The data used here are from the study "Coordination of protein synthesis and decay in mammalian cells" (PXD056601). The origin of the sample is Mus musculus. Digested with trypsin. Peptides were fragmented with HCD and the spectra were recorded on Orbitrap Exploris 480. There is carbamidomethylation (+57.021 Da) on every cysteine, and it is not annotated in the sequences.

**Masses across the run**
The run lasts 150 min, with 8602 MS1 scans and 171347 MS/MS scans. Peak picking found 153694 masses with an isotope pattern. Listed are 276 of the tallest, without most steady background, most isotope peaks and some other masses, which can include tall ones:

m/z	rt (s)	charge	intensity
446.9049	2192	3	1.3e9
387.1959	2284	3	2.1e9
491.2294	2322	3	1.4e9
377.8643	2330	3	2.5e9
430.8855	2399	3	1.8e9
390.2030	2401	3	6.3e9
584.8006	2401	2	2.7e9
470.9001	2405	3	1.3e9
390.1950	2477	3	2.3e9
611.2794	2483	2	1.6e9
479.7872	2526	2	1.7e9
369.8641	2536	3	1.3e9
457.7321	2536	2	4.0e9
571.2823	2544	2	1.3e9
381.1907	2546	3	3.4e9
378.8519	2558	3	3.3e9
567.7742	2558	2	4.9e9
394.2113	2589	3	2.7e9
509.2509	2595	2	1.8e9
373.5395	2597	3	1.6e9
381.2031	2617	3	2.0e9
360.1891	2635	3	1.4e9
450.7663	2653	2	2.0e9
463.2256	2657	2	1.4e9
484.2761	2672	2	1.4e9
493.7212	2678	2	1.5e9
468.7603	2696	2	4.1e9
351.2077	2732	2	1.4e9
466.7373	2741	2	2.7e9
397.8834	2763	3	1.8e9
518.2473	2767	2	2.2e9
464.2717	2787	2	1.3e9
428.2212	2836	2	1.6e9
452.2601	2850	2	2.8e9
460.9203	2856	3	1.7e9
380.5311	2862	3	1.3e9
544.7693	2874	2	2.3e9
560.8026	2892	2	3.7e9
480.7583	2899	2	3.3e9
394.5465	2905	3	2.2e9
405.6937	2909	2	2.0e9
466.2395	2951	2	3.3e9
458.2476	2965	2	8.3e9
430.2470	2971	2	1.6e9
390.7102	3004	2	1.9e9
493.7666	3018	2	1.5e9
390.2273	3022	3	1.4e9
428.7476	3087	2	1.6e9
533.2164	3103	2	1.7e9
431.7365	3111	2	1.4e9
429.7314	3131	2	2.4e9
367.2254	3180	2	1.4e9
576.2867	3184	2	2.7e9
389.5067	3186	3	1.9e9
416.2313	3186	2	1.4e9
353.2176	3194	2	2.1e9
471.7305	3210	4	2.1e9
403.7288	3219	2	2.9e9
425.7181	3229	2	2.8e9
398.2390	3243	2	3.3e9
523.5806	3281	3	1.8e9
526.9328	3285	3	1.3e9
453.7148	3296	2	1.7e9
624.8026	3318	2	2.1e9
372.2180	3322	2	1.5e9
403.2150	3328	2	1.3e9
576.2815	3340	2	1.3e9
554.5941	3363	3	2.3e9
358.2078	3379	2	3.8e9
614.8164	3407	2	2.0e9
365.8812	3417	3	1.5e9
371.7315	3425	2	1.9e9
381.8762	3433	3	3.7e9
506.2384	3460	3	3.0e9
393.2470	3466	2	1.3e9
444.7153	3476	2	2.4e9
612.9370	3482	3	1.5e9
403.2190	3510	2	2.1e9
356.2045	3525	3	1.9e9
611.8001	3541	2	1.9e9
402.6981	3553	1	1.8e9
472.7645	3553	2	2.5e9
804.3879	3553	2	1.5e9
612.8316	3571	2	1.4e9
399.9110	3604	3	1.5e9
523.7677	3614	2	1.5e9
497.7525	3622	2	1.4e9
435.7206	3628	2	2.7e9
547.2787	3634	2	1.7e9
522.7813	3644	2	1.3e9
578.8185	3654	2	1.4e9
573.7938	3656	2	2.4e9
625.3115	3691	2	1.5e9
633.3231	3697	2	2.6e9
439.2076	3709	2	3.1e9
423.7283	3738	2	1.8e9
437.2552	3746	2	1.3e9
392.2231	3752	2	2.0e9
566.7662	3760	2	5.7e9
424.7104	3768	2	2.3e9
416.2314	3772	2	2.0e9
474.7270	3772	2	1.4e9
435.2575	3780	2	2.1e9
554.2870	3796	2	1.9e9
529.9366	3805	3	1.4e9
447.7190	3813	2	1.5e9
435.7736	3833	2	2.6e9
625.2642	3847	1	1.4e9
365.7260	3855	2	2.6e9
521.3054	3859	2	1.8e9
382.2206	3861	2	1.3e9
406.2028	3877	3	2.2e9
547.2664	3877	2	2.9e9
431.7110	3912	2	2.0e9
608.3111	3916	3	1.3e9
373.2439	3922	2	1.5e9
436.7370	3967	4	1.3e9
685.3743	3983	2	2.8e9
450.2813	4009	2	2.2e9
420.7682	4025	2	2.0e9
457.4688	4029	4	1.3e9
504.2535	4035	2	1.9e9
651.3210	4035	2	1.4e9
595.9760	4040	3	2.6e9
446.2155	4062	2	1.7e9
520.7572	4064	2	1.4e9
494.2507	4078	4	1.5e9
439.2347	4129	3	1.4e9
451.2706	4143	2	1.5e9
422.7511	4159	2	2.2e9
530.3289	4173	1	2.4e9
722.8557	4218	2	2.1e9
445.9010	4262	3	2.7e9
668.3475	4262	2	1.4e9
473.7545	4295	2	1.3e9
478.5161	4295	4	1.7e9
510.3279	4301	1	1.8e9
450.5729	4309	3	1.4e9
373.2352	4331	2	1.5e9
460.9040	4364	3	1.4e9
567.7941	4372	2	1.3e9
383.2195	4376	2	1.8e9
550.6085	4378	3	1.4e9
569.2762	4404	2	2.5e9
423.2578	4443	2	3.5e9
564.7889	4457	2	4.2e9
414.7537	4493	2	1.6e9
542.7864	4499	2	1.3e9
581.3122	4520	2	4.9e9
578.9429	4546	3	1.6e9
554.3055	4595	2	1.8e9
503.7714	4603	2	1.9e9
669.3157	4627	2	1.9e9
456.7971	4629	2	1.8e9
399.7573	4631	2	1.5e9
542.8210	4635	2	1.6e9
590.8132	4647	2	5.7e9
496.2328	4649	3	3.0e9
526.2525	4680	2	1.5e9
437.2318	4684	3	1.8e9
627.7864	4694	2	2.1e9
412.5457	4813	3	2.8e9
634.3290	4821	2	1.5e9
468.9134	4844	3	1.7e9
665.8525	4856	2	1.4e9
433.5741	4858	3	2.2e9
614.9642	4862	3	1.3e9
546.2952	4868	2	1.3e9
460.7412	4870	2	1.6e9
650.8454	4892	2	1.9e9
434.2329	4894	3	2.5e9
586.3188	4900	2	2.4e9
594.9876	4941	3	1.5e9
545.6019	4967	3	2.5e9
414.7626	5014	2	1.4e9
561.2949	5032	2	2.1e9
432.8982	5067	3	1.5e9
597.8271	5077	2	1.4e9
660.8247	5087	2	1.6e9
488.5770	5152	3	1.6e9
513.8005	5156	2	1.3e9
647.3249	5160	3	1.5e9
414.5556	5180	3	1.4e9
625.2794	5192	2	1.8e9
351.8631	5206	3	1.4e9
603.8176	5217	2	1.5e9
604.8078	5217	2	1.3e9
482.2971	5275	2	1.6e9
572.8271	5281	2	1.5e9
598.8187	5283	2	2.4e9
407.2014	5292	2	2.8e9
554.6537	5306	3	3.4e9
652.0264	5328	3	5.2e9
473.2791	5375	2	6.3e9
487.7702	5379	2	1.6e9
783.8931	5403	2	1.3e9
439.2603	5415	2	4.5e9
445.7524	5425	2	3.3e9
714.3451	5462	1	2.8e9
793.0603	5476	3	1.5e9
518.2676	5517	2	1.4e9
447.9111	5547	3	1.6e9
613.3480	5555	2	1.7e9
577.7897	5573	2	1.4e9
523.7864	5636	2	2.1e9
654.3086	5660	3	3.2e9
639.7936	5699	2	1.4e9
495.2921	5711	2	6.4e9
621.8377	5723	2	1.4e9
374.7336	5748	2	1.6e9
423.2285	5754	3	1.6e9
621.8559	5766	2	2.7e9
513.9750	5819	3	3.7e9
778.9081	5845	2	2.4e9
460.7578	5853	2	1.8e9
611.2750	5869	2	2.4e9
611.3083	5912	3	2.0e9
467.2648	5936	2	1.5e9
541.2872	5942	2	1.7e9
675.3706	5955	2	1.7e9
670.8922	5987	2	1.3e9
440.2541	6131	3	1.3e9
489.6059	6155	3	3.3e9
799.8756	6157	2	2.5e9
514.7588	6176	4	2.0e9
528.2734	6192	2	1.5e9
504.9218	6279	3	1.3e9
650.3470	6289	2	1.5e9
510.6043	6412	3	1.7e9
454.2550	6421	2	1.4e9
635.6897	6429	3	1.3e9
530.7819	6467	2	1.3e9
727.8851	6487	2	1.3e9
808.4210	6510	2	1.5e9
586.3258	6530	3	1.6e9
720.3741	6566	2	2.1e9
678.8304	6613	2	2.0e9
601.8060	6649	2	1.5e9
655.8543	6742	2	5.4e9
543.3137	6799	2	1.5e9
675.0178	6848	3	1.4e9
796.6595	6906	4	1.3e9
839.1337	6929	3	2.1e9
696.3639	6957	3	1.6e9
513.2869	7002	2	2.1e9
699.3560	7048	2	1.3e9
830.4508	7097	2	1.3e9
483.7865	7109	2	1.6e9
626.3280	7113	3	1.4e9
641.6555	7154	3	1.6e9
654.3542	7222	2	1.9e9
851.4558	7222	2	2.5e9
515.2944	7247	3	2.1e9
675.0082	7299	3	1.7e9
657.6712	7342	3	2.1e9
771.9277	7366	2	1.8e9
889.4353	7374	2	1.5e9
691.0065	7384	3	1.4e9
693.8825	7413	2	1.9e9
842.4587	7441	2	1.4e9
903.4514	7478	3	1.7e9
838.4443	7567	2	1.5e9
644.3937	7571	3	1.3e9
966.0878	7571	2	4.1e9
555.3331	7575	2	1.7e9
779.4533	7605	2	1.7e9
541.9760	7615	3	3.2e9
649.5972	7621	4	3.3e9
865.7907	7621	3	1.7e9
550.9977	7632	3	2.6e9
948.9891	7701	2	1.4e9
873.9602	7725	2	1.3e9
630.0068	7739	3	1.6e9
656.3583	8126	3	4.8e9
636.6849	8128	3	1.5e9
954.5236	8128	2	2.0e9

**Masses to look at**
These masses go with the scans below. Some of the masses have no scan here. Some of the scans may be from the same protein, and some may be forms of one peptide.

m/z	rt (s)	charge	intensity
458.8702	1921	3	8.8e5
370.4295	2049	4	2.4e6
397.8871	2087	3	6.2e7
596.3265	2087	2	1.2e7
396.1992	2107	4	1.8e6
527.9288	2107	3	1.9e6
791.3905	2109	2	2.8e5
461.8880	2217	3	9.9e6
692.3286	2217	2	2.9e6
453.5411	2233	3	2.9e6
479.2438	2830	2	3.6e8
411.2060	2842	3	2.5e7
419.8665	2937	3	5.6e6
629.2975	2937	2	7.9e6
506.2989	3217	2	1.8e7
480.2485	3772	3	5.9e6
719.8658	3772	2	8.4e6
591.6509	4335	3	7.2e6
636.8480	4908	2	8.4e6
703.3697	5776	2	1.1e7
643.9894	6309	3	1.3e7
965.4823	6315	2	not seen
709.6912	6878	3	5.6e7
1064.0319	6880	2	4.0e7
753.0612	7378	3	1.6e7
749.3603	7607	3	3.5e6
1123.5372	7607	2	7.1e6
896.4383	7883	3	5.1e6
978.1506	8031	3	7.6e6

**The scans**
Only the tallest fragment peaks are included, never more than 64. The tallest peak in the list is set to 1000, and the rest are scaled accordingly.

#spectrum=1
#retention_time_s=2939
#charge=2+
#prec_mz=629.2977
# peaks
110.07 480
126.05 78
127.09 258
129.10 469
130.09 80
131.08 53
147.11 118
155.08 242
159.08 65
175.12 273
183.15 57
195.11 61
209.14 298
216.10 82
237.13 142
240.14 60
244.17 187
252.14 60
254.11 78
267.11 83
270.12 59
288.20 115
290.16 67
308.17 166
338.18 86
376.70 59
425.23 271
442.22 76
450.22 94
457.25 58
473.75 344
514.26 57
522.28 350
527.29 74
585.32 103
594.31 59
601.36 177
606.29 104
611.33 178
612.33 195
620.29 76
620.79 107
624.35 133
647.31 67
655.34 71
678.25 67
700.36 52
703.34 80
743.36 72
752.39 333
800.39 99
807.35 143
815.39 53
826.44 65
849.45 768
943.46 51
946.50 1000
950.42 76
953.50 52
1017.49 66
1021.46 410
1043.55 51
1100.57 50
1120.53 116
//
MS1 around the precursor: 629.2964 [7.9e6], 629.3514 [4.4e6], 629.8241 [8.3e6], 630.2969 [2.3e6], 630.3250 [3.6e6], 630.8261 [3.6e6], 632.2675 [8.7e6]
Fragment ions:
- H immonium, 110.07
- y1, 175.12
- a2, 209.14
- b2, 237.13
- b3-H2O, 290.16
- b3, 308.17
- precursor-H2O 2+, 620.29
- precursor-NH3 2+, 620.79
- y8, 950.42
- y9, 1021.46
- y10, 1120.53
Candidate: HVAAEEVSMER
Confidence in the match: probable, 90%

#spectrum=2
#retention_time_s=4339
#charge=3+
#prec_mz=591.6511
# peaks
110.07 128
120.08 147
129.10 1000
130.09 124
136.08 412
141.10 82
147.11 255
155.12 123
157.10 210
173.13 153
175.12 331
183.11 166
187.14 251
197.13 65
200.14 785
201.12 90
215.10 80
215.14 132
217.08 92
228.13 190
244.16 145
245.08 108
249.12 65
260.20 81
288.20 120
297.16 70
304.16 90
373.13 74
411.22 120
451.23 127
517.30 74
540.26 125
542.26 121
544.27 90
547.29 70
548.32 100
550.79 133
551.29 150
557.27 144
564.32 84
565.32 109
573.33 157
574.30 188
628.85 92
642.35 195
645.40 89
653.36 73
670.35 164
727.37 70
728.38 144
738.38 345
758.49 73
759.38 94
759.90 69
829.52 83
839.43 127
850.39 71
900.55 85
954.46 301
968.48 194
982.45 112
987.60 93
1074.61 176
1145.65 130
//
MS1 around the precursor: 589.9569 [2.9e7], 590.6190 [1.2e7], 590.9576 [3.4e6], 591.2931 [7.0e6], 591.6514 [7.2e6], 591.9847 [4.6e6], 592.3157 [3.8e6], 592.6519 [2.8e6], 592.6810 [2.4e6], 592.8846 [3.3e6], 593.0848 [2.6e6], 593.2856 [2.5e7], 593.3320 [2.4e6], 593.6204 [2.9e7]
Fragment ions:
- a2, 129.10
- y1-NH3, 130.09
- y1, 147.11
- b2, 157.10
- y2, 260.20
- y4, 517.30
- y11-H2O 2+, 564.32
- y11 2+, 573.33
- y12-NH3 2+, 628.85
- y5, 645.40
- y6, 758.49
- y7, 829.52
- y8, 900.55
- y9, 987.60
- y10, 1074.61
- y11, 1145.65
Candidate: GVVDEQASSAALKEQLK
Confidence in the match: secure, 99%

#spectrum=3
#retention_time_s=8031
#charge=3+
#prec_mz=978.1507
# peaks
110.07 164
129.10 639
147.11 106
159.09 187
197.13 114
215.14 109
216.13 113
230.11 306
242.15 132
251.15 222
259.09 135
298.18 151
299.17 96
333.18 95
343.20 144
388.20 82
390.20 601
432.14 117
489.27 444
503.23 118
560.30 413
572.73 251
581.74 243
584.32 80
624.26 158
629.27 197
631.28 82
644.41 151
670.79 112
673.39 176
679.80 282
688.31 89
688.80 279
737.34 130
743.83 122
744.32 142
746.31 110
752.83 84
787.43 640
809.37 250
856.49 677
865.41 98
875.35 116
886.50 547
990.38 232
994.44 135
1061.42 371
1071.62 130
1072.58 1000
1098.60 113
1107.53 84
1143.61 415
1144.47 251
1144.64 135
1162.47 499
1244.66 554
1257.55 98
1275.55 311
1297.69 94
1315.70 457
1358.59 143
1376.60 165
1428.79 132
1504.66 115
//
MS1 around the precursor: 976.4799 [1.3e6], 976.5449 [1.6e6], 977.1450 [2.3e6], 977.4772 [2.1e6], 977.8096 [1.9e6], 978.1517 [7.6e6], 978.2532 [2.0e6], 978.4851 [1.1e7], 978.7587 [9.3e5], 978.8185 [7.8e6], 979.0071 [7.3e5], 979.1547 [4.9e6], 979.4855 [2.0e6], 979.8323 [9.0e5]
Fragment ions:
- y1-H2O, 129.10
- y1, 147.11
- W immonium, 159.09
- internal-TL-H2O, 197.13
- internal-TL, 215.14
- internal-TQ, 230.11
- internal-QL, 242.15
- internal-NLA, 299.17
- y3, 333.18
- internal-LTQ, 343.20
- b3, 388.20
- y4, 390.20
- y5, 489.27
- b4, 503.23
- y6, 560.30
- b10-H2O 2+, 572.73
- b10 2+, 581.74
- b11-H2O 2+, 629.27
- b5, 631.28
- y7, 673.39
- b12-H2O 2+, 679.80
- b12 2+, 688.80
- b13-H2O 2+, 743.83
- b13-NH3 2+, 744.32
- b6, 746.31
- b13 2+, 752.83
- y8, 787.43
- b14 2+, 809.37
- b7, 875.35
- y9, 886.50
- b8, 990.38
- b9, 1061.42
- y10, 1072.58
- y11, 1143.61
- b10, 1162.47
- y12, 1244.66
- b11-H2O, 1257.55
- b11, 1275.55
- y13-H2O, 1297.69
- y13, 1315.70
- b12-H2O, 1358.59
- b12, 1376.60
- y14, 1428.79
- b13, 1504.66
Candidate: KMQDQDEDATLTQLATAWVNLAVGGEK
Confidence in the match: secure, 99%
Probable co-eluting peptide: LHDEEIQELQAQIQEQHVQIDVDVSKPDLTAALR (4+, m/z 978.00): b2 251.15, b5 624.26, y6 644.41, b6 737.34, y8 856.49, b7 865.41, b8 994.44, y10 1071.62, b9 1107.53

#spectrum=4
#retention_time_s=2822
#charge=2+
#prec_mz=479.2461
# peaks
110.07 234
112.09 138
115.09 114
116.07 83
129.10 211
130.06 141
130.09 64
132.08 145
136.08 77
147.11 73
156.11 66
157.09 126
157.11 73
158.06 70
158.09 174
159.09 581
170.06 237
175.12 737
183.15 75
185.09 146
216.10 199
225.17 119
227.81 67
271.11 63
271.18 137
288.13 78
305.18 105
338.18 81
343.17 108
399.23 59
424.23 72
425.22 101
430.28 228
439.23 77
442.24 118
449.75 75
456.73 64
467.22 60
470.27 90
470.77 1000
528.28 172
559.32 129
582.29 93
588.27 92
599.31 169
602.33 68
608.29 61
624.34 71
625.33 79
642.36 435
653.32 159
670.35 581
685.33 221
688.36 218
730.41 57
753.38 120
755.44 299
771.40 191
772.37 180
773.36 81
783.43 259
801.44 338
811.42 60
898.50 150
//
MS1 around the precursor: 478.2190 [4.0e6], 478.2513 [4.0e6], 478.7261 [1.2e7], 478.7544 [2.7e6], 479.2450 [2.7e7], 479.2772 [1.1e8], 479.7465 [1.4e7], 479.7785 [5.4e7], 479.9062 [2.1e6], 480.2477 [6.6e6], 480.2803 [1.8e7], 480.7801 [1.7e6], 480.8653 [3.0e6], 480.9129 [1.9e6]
Fragment ions:
- H immonium, 110.07
- y1-H2O, 129.10
- y1-NH3, 130.09
- y1, 147.11
- W immonium, 159.09
- a2, 288.13
- y3, 305.18
- internal-SLH, 338.18
- y4-H2O, 424.23
- y4-NH3, 425.22
- internal-SLHT, 439.23
- y4, 442.24
- internal-ESLH, 467.22
- y6-H2O, 624.34
- y6-NH3, 625.33
- y6, 642.36
- y7, 771.40
Candidate: WESLHTGK
Confidence in the match: probable, 90%
Probable co-eluting peptide: RLEEAALR (2+, m/z 479.28): y1 175.12, b3 399.23, y4 430.28, b4 528.28, y5 559.32, b5 599.31, b6 670.35, y6 688.36, b7 783.43, y7 801.44

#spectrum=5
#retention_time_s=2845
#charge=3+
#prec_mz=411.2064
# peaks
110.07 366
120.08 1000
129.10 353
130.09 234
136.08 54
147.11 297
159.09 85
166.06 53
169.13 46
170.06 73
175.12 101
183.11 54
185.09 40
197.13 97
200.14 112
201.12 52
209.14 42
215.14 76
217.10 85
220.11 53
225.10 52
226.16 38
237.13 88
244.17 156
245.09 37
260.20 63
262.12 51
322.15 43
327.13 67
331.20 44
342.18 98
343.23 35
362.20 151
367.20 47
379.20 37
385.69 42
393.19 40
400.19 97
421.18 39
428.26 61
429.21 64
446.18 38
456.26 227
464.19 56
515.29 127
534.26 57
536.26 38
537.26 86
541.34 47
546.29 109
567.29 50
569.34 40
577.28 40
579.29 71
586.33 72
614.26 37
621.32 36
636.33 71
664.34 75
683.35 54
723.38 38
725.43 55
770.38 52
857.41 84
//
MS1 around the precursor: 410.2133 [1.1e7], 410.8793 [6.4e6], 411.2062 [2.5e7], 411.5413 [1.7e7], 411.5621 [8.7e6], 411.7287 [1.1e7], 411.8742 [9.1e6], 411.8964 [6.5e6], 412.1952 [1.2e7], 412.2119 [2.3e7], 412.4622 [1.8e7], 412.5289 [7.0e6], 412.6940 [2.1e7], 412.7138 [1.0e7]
Fragment ions:
- H immonium, 110.07
- F immonium, 120.08
- y1-H2O, 129.10
- y1-NH3, 130.09
- y1, 147.11
- internal-LS-H2O, 183.11
- internal-SP, 185.09
- internal-LS, 201.12
- internal-SH, 225.10
- y2-H2O, 226.16
- y2, 244.17
- b2-NH3, 245.09
- b2, 262.12
- y3, 331.20
- y6 2+, 342.18
- y7 2+, 385.69
- y8 2+, 429.21
- b10-H2O 2+, 534.26
- y5, 546.29
- y6, 683.35
- y7, 770.38
- y8, 857.41
Candidate: FNLSSHSQSPK
Confidence in the match: secure, 99%

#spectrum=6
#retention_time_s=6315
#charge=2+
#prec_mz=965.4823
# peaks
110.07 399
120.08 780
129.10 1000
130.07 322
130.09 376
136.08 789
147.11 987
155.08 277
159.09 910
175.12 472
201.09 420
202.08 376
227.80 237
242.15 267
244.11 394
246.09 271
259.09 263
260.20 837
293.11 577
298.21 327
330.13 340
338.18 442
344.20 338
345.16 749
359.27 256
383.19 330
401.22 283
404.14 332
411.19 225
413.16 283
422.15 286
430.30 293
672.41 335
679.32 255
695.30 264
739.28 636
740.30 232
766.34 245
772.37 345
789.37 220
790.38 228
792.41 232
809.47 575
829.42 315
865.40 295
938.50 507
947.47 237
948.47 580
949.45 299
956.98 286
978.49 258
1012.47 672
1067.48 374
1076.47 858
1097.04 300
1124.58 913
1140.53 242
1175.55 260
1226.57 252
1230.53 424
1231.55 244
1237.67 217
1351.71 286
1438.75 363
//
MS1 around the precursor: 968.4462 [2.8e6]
Fragment ions:
- H immonium, 110.07
- F immonium, 120.08
- y1-H2O, 129.10
- y1-NH3, 130.09
- y1, 147.11
- W immonium, 159.09
- b2, 244.11
- y2, 260.20
- b3, 345.16
- y3, 359.27
- y4, 430.30
- y6, 672.41
- y7, 809.47
- y8, 938.50
- precursor-NH3 2+, 956.98
- y9, 1124.58
- y10, 1237.67
- y11, 1351.71
- y12, 1438.75
Candidate: WGTFSNLWEHNQAVIK
Confidence in the match: secure, 99%

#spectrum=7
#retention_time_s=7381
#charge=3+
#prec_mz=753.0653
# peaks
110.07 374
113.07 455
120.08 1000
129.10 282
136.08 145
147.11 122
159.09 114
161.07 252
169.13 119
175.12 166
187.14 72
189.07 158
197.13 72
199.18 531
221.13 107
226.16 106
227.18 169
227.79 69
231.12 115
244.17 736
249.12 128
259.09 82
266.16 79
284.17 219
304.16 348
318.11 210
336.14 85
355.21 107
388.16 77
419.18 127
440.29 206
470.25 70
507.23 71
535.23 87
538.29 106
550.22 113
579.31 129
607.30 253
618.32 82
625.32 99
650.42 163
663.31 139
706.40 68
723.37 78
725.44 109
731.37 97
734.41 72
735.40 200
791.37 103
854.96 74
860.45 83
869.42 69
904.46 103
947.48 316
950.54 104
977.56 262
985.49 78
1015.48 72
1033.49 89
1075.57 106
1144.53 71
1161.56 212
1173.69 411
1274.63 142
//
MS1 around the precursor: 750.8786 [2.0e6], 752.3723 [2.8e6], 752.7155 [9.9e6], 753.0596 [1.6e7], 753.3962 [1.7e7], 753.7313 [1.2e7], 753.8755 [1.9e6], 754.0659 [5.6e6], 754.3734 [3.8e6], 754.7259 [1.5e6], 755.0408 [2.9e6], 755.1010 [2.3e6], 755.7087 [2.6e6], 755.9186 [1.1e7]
Fragment ions:
- H immonium, 110.07
- F immonium, 120.08
- y1-H2O, 129.10
- Y immonium, 136.08
- y1, 147.11
- a2, 161.07
- b2, 189.07
- y2-H2O, 226.16
- y2, 244.17
- b3, 336.14
- b4-H2O, 419.18
- y4, 440.29
- internal-FSYH, 535.23
- internal-PTEPL, 538.29
- y6, 650.42
- y9, 977.56
- y11, 1173.69
Candidate: GMFTLFSYHPVPTEPLPVPK
Confidence in the match: probable, 90%

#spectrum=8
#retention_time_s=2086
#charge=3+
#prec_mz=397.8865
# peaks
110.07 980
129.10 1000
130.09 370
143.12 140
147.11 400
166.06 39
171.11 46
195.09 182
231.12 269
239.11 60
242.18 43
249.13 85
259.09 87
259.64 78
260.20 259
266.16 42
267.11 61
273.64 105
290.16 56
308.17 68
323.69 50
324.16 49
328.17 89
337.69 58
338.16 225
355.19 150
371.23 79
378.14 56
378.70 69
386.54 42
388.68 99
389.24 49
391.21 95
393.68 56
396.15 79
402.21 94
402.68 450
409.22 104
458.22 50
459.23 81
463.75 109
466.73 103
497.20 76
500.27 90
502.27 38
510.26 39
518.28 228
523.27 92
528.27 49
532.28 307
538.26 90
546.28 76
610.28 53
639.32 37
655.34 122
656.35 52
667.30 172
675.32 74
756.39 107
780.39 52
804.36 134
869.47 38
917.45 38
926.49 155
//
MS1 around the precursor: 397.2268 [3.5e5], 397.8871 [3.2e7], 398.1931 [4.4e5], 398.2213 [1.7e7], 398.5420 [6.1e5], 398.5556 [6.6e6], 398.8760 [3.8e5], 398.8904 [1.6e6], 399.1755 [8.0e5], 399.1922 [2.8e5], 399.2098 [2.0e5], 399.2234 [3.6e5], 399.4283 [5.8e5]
Fragment ions:
- H immonium, 110.07
- y1-H2O, 129.10
- y1-NH3, 130.09
- internal-GL-CO, 143.12
- y1, 147.11
- internal-GL, 171.11
- internal-HG, 195.09
- internal-TH, 239.11
- y2-H2O, 242.18
- b2-NH3, 249.13
- internal-EE, 259.09
- y4 2+, 259.64
- y2, 260.20
- b2, 266.16
- internal-HE, 267.11
- internal-HGL, 308.17
- y5 2+, 328.17
- b6 2+, 337.69
- y9 3+, 355.19
- y3-H2O, 371.23
- internal-HEE-H2O, 378.14
- y6 2+, 378.70
- y3, 389.24
- internal-HEE, 396.15
- b7 2+, 402.21
- internal-HGLT, 409.22
- b8-NH3 2+, 458.22
- y8 2+, 463.75
- b8 2+, 466.73
- internal-THEE, 497.20
- y4-H2O, 500.27
- y4, 518.28
- b9 2+, 523.27
- y9 2+, 532.28
- y5, 655.34
- y6, 756.39
- y7, 869.47
- y8, 926.49
Candidate: KHGLTHEELK
Confidence in the match: secure, 99%

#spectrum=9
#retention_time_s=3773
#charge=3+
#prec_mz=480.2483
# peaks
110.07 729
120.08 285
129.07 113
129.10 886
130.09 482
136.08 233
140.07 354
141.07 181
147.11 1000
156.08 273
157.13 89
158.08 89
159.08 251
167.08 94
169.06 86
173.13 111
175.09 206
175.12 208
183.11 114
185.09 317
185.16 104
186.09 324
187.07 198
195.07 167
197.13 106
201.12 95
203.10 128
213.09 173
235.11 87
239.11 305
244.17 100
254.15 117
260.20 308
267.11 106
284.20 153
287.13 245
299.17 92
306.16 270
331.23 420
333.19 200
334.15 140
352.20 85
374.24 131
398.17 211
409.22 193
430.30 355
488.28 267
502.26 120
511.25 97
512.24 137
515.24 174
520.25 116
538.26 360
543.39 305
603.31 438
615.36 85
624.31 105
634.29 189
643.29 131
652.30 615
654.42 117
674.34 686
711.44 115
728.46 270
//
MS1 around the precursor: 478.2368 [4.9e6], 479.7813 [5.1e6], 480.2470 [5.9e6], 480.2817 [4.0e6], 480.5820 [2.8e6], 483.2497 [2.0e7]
Fragment ions:
- H immonium, 110.07
- y1-H2O, 129.10
- y1-NH3, 130.09
- y1, 147.11
- b2, 239.11
- y2, 260.20
- internal-NIA, 299.17
- b3, 352.20
- y4, 374.24
- b4, 409.22
- y5, 488.28
- b5-H2O, 520.25
- b5, 538.26
- y6, 603.31
- a6, 624.31
- b6-H2O, 634.29
- b6, 652.30
- y7, 674.34
Candidate: HTLGENIADNGGLK
Confidence in the match: secure, 99%

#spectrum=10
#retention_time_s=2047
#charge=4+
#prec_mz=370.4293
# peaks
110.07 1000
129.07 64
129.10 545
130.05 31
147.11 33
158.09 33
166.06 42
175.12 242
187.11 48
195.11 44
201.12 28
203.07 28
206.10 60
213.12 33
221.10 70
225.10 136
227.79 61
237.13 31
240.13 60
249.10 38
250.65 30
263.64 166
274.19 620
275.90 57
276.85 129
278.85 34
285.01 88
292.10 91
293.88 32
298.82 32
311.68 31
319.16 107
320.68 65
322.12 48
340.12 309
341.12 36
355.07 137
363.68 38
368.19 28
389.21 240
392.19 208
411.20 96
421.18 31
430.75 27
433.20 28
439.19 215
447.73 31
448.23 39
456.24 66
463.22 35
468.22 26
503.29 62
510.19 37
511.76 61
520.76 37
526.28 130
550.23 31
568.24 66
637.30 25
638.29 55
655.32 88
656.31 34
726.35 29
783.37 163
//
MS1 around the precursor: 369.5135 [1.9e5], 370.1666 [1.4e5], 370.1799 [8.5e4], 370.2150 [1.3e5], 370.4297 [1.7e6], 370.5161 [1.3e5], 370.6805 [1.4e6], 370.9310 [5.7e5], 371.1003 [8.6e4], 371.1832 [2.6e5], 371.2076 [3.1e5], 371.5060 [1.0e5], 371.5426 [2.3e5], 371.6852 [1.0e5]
Fragment ions:
- H immonium, 110.07
- internal-GA, 129.07
- y1-NH3, 158.09
- y1, 175.12
- y3 2+, 195.11
- internal-SD, 203.07
- b2, 225.10
- y4 2+, 263.64
- y2, 274.19
- y5-H2O 2+, 319.16
- b3-H2O, 322.12
- b3, 340.12
- y6 2+, 363.68
- y3, 389.21
- y7 2+, 392.19
- a4, 411.20
- b4-H2O, 421.18
- b4, 439.19
- y8-NH3 2+, 447.73
- y8 2+, 456.24
- b9-H2O 2+, 468.22
- y9-H2O 2+, 511.76
- y9 2+, 520.76
- y4, 526.28
- b5-H2O, 550.23
- b5, 568.24
- y5-H2O, 637.30
- y5-NH3, 638.29
- y5, 655.32
- y6, 726.35
- y7, 783.37
Candidate: HSDVEKGAEHDVR
Confidence in the match: secure, 99%

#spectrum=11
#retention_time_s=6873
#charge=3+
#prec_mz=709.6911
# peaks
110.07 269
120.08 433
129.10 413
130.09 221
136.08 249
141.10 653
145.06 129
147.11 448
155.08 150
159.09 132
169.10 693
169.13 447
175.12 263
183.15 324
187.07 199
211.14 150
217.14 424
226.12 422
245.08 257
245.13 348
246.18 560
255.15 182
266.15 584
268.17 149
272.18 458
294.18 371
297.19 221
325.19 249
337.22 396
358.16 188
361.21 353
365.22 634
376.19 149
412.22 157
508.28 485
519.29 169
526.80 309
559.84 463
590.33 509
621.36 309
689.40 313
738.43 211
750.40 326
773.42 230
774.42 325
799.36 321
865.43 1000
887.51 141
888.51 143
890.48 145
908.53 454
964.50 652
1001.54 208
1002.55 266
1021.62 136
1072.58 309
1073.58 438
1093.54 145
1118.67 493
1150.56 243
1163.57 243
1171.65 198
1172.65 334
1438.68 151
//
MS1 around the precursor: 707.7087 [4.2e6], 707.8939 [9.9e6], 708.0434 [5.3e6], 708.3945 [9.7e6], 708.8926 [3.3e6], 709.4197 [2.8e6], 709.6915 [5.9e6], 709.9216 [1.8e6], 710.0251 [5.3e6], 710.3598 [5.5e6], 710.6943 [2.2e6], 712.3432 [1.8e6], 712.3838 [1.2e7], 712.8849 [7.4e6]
Fragment ions:
- F immonium, 120.08
- y1-H2O, 129.10
- y1-NH3, 130.09
- a2, 141.10
- internal-SG, 145.06
- y1, 147.11
- internal-PG, 155.08
- b2, 169.10
- internal-GE, 187.07
- internal-PGA, 226.12
- internal-DE, 245.08
- y2, 246.18
- b3, 266.15
- internal-PPV, 294.18
- internal-VPGA, 325.19
- a4, 337.22
- internal-DEL, 358.16
- y3, 361.21
- b4, 365.22
- internal-LFD, 376.19
- internal-PGAVS, 412.22
- y4, 508.28
- b6, 519.29
- b7, 590.33
- y5, 621.36
- b8, 689.40
- y6, 750.40
- y7, 865.43
- b11, 890.48
- y8, 964.50
- y9, 1093.54
- y10, 1150.56
- b14, 1163.57
- y14, 1438.68
Candidate: APPVPGAVSGGSGEVDELFDVK
Confidence in the match: secure, 99%

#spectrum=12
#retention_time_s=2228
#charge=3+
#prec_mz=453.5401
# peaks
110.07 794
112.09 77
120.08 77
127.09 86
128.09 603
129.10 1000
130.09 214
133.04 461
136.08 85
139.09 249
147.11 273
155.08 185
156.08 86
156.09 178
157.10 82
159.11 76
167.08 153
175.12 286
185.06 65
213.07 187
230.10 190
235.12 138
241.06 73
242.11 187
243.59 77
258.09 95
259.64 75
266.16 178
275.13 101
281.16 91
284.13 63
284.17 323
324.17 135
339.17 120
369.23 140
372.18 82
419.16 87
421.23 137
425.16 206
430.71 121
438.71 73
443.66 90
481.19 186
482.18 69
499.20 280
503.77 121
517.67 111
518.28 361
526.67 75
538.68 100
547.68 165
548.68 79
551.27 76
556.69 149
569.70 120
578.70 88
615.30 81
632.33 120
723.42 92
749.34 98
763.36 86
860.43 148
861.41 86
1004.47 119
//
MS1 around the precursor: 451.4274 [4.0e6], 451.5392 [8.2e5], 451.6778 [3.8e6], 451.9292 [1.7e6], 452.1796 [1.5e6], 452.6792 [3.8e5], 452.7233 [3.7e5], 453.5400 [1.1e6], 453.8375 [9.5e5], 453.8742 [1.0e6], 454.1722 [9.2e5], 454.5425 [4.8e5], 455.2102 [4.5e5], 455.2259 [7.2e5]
Fragment ions:
- H immonium, 110.07
- y1-H2O, 129.10
- y1-NH3, 130.09
- a1, 133.04
- y1, 147.11
- a2, 230.10
- internal-PGS, 242.11
- b2, 258.09
- y4 2+, 259.64
- y2-H2O, 266.16
- y2, 284.17
- internal-PPGS, 339.17
- internal-PHH, 372.18
- y3, 421.23
- y7 2+, 430.71
- b5-H2O, 481.19
- b5, 499.20
- y4, 518.28
- y10 2+, 551.27
- y5-NH3, 615.30
- y5, 632.33
- y6, 763.36
- y7, 860.43
- y9, 1004.47
Candidate: CPPGSPMNPHHK
Confidence in the match: secure, 99%

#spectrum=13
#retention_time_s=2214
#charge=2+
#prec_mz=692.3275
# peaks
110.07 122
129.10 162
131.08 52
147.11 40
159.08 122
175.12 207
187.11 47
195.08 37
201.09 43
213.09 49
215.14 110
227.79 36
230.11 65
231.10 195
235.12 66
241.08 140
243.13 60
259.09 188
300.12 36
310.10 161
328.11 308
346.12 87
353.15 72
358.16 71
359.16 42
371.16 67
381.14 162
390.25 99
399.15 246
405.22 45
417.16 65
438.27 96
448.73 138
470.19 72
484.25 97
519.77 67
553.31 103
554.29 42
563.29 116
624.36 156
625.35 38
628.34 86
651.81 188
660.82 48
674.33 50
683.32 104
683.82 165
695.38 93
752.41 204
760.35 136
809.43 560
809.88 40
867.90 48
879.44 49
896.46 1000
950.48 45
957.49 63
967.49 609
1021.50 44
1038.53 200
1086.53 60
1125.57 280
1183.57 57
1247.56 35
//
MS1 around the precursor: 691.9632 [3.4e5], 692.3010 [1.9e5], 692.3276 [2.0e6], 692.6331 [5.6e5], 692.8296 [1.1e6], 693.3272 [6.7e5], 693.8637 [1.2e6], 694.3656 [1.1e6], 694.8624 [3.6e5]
Fragment ions:
- internal-SA-CO, 131.08
- internal-SA, 159.08
- y1, 175.12
- internal-SAA, 230.11
- a2, 231.10
- b2-H2O, 241.08
- b2, 259.09
- b3-H2O, 328.11
- internal-ESAA, 359.16
- y3, 390.25
- b4-H2O, 399.15
- y8 2+, 405.22
- b4, 417.16
- y9 2+, 448.73
- b5-H2O, 470.19
- y10 2+, 484.25
- y11 2+, 519.77
- y4, 553.31
- y12 2+, 563.29
- precursor-H2O 2+, 683.32
- precursor-NH3 2+, 683.82
- y6, 695.38
- y7, 752.41
- y8, 809.43
- y9, 896.46
- y10, 967.49
- y11-NH3, 1021.50
- y11, 1038.53
- y12, 1125.57
Candidate: EESAASGGAAYSKR
Confidence in the match: secure, 99%

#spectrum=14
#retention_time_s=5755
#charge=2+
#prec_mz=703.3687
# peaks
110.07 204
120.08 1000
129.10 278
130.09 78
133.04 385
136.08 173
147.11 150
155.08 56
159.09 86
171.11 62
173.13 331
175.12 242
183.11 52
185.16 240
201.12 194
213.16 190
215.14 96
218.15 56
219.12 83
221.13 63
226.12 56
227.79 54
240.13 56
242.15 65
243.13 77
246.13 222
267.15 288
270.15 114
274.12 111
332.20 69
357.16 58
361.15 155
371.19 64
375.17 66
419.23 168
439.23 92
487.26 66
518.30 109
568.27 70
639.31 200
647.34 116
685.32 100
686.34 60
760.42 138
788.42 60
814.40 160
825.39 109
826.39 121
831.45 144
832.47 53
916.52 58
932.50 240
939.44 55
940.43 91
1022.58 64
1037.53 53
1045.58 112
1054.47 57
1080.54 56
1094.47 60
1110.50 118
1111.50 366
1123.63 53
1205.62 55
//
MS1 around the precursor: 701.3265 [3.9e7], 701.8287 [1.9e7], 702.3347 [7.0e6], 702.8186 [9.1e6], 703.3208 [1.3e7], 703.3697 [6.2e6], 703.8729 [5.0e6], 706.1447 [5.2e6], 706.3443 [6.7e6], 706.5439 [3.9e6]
Fragment ions:
- y1-H2O, 129.10
- y1-NH3, 130.09
- C(cam) immonium, 133.04
- y1, 147.11
- a2, 173.13
- b2-H2O, 183.11
- b2, 201.12
- y2, 218.15
- y3, 332.20
- internal-CLT-H2O, 357.16
- b3, 361.15
- internal-CLT, 375.17
- y4, 419.23
- y5, 518.30
- y6, 647.34
- y7, 760.42
- y8, 831.45
- y9, 932.50
- y10, 1045.58
- y11, 1205.62
Candidate: SLCLTALEVSNAK
Confidence in the match: secure, 99%

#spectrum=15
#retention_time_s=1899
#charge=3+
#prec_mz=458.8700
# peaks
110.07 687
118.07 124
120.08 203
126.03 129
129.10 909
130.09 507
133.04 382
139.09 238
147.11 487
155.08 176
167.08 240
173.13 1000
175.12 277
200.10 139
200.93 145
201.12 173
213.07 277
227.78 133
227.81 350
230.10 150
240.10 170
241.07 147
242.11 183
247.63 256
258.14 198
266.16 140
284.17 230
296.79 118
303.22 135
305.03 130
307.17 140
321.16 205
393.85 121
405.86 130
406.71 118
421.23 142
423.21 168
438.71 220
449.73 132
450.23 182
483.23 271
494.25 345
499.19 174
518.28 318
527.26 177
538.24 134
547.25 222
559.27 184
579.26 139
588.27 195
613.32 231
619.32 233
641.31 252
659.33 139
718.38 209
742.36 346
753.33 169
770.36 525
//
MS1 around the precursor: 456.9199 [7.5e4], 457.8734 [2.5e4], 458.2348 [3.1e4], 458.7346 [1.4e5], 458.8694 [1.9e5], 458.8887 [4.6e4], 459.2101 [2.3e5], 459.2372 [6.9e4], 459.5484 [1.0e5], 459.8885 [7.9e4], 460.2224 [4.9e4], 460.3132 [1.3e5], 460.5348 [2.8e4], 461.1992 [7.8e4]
Compared with scan 12, the neutral mass is about 15.99 Da heavier. The peaks in common include that scan's b5, y1, y2, y3 and y4. Shifted by that mass, divided by the ion's charge: that scan's y7 2+ to 438.71, y10 2+ to 559.27.
Fragment ions:
- H immonium, 110.07
- y1-H2O, 129.10
- y1-NH3, 130.09
- a1, 133.04
- y1, 147.11
- a2, 230.10
- internal-PGS, 242.11
- y2-H2O, 266.16
- y2, 284.17
- y7-CH4SO 2+, 406.71
- y3, 421.23
- y7 2+, 438.71
- b5, 499.19
- y4, 518.28
- y10-CH4SO 2+, 527.26
- y10 2+, 559.27
Candidate: CPPGSPM(ox)NPHHK
Confidence in the match: probable, 90%

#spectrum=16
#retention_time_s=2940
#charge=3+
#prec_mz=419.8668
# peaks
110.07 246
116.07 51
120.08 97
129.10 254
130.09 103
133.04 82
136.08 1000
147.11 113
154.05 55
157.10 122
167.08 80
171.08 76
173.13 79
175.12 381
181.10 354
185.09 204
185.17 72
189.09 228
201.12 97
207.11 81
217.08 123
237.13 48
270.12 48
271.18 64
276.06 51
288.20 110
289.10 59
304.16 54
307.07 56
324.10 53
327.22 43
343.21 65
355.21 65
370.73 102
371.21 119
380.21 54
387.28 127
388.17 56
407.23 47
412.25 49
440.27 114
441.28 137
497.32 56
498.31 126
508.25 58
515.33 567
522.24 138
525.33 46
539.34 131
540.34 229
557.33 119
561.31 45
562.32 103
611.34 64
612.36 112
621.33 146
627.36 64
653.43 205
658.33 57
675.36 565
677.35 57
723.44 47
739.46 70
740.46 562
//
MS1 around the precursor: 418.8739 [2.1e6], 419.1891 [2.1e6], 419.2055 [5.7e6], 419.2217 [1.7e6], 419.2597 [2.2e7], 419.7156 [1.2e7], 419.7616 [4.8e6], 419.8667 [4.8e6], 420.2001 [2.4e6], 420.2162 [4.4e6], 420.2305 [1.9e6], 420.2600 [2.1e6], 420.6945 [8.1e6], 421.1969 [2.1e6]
Fragment ions:
- H immonium, 110.07
- y1, 175.12
- b2, 237.13
- y2, 304.16
- b5, 508.25
- y4, 522.24
Candidate: HVAAEEVSMER
Confidence in the match: probable, 90%

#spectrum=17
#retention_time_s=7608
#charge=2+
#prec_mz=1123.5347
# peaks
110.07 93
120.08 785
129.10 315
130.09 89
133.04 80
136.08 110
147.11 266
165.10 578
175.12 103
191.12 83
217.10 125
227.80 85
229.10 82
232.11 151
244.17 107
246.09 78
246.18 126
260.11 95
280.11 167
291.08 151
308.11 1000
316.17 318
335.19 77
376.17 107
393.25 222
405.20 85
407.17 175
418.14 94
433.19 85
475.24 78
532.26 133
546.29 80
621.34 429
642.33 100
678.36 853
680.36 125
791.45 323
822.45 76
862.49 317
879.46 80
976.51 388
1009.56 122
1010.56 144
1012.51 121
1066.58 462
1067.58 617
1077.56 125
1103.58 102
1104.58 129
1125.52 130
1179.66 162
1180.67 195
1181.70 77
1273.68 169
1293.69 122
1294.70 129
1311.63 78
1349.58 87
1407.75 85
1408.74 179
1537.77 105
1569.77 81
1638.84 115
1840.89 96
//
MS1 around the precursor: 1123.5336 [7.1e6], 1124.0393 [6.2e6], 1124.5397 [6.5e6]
Fragment ions:
- F immonium, 120.08
- y1-H2O, 129.10
- y1-NH3, 130.09
- C(cam) immonium, 133.04
- y1, 147.11
- internal-CV-CO, 232.11
- y2, 246.18
- internal-CV, 260.11
- a2, 280.11
- b2, 308.11
- internal-PMF, 376.17
- y3, 393.25
- b3, 407.17
- internal-GPMF, 433.19
- internal-PMFV, 475.24
- y5, 621.34
- y6, 678.36
- y7, 791.45
- y8, 862.49
- y9, 1009.56
- y9 M+1, 1010.56
- y10, 1066.58
- y11, 1179.66
- y11 M+1, 1180.67
- y12, 1293.69
- y12 M+1, 1294.70
- y13, 1407.75
Candidate: FCVSDTENNLGFALGPMFVK
Confidence in the match: secure, 99%

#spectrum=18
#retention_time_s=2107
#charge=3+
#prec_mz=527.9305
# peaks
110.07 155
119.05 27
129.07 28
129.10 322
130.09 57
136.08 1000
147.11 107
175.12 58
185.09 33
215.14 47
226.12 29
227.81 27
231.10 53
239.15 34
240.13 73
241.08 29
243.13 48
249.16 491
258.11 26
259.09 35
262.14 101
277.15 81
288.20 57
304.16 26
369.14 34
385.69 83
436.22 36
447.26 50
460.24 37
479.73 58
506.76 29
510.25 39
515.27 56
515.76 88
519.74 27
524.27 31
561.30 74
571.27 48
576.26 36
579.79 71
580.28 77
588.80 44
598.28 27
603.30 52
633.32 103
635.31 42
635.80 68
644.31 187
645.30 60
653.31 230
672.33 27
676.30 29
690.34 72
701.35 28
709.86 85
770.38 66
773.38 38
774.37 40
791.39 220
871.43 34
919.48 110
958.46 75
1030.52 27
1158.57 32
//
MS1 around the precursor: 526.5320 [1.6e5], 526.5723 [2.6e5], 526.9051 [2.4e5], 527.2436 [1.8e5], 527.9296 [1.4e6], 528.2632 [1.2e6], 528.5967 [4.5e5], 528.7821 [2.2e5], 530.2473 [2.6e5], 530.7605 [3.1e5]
Fragment ions:
- y1-H2O, 129.10
- y1-NH3, 130.09
- Y immonium, 136.08
- y1, 147.11
- internal-LE-CO, 215.14
- internal-TE, 231.10
- internal-EE-H2O, 241.08
- internal-LE, 243.13
- a2, 249.16
- internal-EQ, 258.11
- internal-EE, 259.09
- y2, 262.14
- b2, 277.15
- y4, 447.26
- y8 2+, 460.24
- y9-H2O 2+, 515.27
- y9-NH3 2+, 515.76
- y9 2+, 524.27
- y5, 561.30
- y10-H2O 2+, 579.79
- y10-NH3 2+, 580.28
- y10 2+, 588.80
- y11-H2O 2+, 644.31
- y11 2+, 653.31
- y6-H2O, 672.33
- y6, 690.34
- y12-NH3 2+, 701.35
- y12 2+, 709.86
- b6-H2O, 773.38
- b6-NH3, 774.37
- b6, 791.39
- y8, 919.48
- y9-NH3, 1030.52
- y10-H2O, 1158.57
Candidate: YLEEQKTENGKDK
Confidence in the match: secure, 99%

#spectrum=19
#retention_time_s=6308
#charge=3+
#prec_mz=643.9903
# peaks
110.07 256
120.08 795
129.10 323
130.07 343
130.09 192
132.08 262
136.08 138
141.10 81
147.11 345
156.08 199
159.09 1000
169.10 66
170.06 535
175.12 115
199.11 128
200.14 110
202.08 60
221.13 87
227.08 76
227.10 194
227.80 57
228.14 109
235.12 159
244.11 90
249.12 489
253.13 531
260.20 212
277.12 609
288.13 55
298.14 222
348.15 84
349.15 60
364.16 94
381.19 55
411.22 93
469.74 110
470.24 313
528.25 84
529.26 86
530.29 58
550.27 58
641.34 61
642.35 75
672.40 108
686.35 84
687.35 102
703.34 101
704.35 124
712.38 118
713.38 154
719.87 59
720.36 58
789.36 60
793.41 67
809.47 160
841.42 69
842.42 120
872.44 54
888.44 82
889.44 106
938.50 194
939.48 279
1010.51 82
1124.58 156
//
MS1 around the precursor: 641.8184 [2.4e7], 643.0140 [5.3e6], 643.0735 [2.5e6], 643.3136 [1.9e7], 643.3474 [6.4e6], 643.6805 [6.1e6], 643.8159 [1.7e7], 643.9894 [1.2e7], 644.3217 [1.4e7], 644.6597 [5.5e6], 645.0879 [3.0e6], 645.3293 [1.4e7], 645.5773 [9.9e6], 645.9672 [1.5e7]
Same neutral mass as scan 6, at another charge and at about the same time. Shared peaks include that scan's b2, y1, y2, y6, y7, y8 and y9.
Fragment ions:
- H immonium, 110.07
- F immonium, 120.08
- y1-H2O, 129.10
- y1-NH3, 130.09
- y1, 147.11
- W immonium, 159.09
- b2, 244.11
- y2, 260.20
- internal-FSN, 349.15
- y6, 672.40
- y12 2+, 719.87
- b7-NH3, 789.36
- y13 2+, 793.41
- y7, 809.47
- y15 2+, 872.44
- y8, 938.50
- y9, 1124.58
Candidate: WGTFSNLWEHNQAVIK
Confidence in the match: secure, 99%

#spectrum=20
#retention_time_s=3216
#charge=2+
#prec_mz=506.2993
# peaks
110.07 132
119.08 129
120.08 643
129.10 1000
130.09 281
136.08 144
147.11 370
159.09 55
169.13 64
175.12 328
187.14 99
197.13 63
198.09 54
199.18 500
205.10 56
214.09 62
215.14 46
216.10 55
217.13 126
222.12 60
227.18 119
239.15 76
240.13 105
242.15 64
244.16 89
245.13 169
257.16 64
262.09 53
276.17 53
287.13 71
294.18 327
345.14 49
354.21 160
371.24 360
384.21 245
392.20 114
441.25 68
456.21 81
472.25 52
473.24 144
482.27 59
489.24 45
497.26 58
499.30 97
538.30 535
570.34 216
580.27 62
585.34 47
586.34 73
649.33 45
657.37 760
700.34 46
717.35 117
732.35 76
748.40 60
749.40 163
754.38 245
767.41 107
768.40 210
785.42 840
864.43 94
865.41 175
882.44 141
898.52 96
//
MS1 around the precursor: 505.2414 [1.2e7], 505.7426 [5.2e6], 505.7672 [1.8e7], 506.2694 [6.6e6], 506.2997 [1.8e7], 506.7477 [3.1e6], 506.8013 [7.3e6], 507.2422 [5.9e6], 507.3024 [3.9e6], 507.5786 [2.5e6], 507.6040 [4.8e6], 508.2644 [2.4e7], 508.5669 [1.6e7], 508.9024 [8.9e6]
Fragment ions:
- y1, 175.12
- a2, 199.18
- b2, 227.18
- y2-NH3, 257.16
- internal-QSA, 287.13
- y3-NH3, 354.21
- y3, 371.24
- y7-H2O 2+, 384.21
- y8-NH3 2+, 441.25
- y4-NH3, 482.27
- y4, 499.30
- y5, 570.34
- y6, 657.37
- y7-H2O, 767.41
- y7-NH3, 768.40
- y7, 785.42
- y8, 898.52
Candidate: LLQSAQPVR
Confidence in the match: secure, 99%
Probable co-eluting peptide: KQSEPFFK (2+, m/z 505.77): y1 147.11, y2 294.18, y4 538.30, b6 717.35, y6 754.38, b7 864.43, y7 882.44

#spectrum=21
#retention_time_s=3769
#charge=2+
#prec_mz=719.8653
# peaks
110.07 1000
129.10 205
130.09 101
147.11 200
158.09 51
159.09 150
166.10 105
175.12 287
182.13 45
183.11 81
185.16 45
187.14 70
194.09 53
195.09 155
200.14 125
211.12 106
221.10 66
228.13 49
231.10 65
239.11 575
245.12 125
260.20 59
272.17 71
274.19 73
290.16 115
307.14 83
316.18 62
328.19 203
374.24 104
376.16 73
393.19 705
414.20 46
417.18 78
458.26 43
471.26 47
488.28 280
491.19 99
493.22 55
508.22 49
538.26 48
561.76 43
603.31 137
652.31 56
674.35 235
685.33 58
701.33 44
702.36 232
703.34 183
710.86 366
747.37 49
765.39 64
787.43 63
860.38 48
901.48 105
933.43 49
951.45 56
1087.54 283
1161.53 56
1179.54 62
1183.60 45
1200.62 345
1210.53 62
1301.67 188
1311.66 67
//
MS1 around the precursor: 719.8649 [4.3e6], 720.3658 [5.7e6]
The same neutral mass as scan 9, in a different charge state and at about the same time. The peaks in common include that scan's b5, b6, y1, y2, y4, y5, y6 and y7.
Fragment ions:
- H immonium, 110.07
- y1-H2O, 129.10
- y1-NH3, 130.09
- y1, 147.11
- internal-NI-CO, 200.14
- a2, 211.12
- b2-H2O, 221.10
- internal-NI, 228.13
- b2, 239.11
- y2, 260.20
- y4, 374.24
- internal-LGEN, 414.20
- y5-NH3, 471.26
- y5, 488.28
- b5, 538.26
- b11 2+, 561.76
- y6, 603.31
- b6, 652.31
- y7, 674.35
- precursor-H2O 2+, 710.86
- b7, 765.39
- y8, 787.43
- y9, 901.48
- b9-H2O, 933.43
- b9, 951.45
- y11, 1087.54
- b12-H2O, 1161.53
- b12, 1179.54
- y12-NH3, 1183.60
- y12, 1200.62
- y13, 1301.67
Candidate: HTLGENIADNGGLK
Confidence in the match: secure, 99%

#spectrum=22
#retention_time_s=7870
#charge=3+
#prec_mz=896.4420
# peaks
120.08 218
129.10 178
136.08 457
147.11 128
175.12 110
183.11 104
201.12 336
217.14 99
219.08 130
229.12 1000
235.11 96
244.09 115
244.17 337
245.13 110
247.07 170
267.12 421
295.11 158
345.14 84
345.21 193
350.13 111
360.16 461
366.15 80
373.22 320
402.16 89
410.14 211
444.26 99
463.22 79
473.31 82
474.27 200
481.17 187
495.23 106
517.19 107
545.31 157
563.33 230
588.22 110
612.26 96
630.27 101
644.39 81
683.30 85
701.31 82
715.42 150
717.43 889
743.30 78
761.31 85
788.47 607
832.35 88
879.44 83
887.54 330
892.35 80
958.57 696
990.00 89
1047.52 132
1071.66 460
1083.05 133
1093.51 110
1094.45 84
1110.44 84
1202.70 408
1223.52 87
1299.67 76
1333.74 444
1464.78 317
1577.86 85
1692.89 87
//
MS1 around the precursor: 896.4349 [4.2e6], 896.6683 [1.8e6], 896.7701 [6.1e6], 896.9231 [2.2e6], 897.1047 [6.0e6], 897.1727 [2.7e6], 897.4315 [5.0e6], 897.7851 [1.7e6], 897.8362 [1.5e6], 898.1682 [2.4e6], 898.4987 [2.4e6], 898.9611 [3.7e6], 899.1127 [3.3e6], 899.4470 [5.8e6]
Fragment ions:
- F immonium, 120.08
- y1-H2O, 129.10
- Y immonium, 136.08
- y1, 147.11
- a2, 201.12
- internal-LM-CO, 217.14
- internal-DM-CO, 219.08
- b2, 229.12
- internal-YA, 235.11
- internal-QD, 244.09
- y2, 244.17
- internal-LM, 245.13
- internal-DM, 247.07
- internal-MY-CO, 267.12
- internal-MY, 295.11
- internal-TQD, 345.14
- y3, 345.21
- internal-YAD, 350.13
- b3, 360.16
- internal-MYA, 366.15
- internal-PFK, 373.22
- internal-DGTQ, 402.16
- internal-DMY, 410.14
- internal-APFK, 444.26
- y4, 473.31
- internal-PFKT, 474.27
- internal-DMYA, 481.17
- y6, 717.43
- y7, 788.47
- y8, 887.54
- y9, 958.57
- y18 2+, 990.00
- y19 2+, 1047.52
- y10, 1071.66
- y20 2+, 1083.05
- b10, 1110.44
- y11, 1202.70
- b11, 1223.52
- y12, 1333.74
- y13, 1464.78
- y14, 1577.86
- y15, 1692.89
Candidate: IDMYADGTQDLMMMIAVAPFKTPK
Confidence in the match: probable, 90%

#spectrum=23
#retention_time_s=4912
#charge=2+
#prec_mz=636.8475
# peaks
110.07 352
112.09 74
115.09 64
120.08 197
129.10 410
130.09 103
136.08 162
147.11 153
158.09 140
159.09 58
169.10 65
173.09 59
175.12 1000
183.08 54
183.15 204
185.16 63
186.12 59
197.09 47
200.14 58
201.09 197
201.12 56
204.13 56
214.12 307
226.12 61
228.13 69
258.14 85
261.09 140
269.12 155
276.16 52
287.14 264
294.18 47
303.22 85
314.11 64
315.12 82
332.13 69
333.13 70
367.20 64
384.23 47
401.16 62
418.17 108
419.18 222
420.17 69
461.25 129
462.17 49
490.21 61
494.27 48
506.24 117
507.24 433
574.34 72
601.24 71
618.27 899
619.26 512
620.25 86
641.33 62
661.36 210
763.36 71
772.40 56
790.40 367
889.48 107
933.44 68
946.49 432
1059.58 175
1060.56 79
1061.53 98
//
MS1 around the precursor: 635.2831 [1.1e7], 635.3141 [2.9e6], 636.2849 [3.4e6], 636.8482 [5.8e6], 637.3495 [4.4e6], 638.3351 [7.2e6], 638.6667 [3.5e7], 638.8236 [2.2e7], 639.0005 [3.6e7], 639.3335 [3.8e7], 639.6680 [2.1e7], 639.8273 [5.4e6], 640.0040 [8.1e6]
Fragment ions:
- R-NH3 immonium, 112.09
- y1-NH3, 158.09
- y1, 175.12
- a2, 186.12
- b2-NH3, 197.09
- b2, 214.12
- internal-LGG, 228.13
- internal-SLG, 258.14
- internal-GGAT, 287.14
- b4-NH3, 367.20
- b4, 384.23
- y5, 461.25
- y6, 574.34
- y7, 661.36
- y8-H2O, 772.40
- y8, 790.40
- y9, 889.48
- y10, 946.49
- y11, 1059.58
Candidate: VNLGVESLGGATR
Confidence in the match: secure, 99%

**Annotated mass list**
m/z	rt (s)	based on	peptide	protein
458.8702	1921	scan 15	CPPGSPM(ox)NPHHK	Ece1
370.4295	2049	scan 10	HSDVEKGAEHDVR	Znf451
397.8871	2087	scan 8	KHGLTHEELK	Thrap3
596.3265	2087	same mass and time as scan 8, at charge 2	KHGLTHEELK	Thrap3
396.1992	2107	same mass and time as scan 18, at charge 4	YLEEQKTENGKDK	Thrap3
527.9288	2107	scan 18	YLEEQKTENGKDK	Thrap3
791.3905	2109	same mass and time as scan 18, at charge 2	YLEEQKTENGKDK	Thrap3
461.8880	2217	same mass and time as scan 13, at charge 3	EESAASGGAAYSKR	Thrap3
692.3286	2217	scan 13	EESAASGGAAYSKR	Thrap3
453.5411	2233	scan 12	CPPGSPMNPHHK	Ece1
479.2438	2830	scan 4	WESLHTGK	Thrap3
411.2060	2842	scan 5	FNLSSHSQSPK	Anapc1
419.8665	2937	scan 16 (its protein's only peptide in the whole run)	HVAAEEVSMER	Mcm3ap (rests on one peptide)
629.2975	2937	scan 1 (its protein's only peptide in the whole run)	HVAAEEVSMER	Mcm3ap (rests on one peptide)
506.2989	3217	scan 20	LLQSAQPVR	Anapc1
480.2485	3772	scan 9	HTLGENIADNGGLK	Ece1
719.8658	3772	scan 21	HTLGENIADNGGLK	Ece1
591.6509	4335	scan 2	GVVDEQASSAALKEQLK	Ppp1r21
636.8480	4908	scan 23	VNLGVESLGGATR	Znf451
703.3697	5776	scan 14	SLCLTALEVSNAK	Anapc1
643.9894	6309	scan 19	WGTFSNLWEHNQAVIK	Ece1
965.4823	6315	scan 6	WGTFSNLWEHNQAVIK	Ece1
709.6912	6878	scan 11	APPVPGAVSGGSGEVDELFDVK	Cope
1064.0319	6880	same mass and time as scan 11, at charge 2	APPVPGAVSGGSGEVDELFDVK	Cope
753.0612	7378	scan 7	GMFTLFSYHPVPTEPLPVPK	Anapc1
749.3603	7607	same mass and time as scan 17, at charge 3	FCVSDTENNLGFALGPMFVK	Ece1
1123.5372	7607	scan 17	FCVSDTENNLGFALGPMFVK	Ece1
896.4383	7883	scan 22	IDMYADGTQDLMMMIAVAPFKTPK	Gsta4
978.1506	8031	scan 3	KMQDQDEDATLTQLATAWVNLAVGGEK	Cope

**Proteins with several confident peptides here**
- Scans 3 and 11: 2 peptides of Coatomer subunit epsilon (Cope, O89079). These scans cover residues 2-23 and 171-197 of its 308 residues.
- Scans 4, 8, 13 and 18: 4 peptides of Thyroid hormone receptor-associated protein 3 (Thrap3, Q569Z6). These scans cover residues 334-360, 469-476 and 685-694 of its 951 residues.
- Scans 5, 7, 14 and 20: 4 peptides of Anaphase-promoting complex subunit 1 (Anapc1, P53995). These scans cover residues 369-379, 727-739, 1040-1048 and 1085-1104 of its 1944 residues.
- Scans 6, 9, 12, 15, 17, 19 and 21: 4 peptides of Endothelin-converting enzyme 1 (Ece1, Q4PZA2). These scans cover residues 145-160, 433-452, 662-675 and 754-765 of its 769 residues.
- Scans 10 and 23: 2 peptides of E3 SUMO-protein ligase ZNF451 (Znf451, Q8C0P7). These scans cover residues 445-457 and 850-862 of its 1056 residues.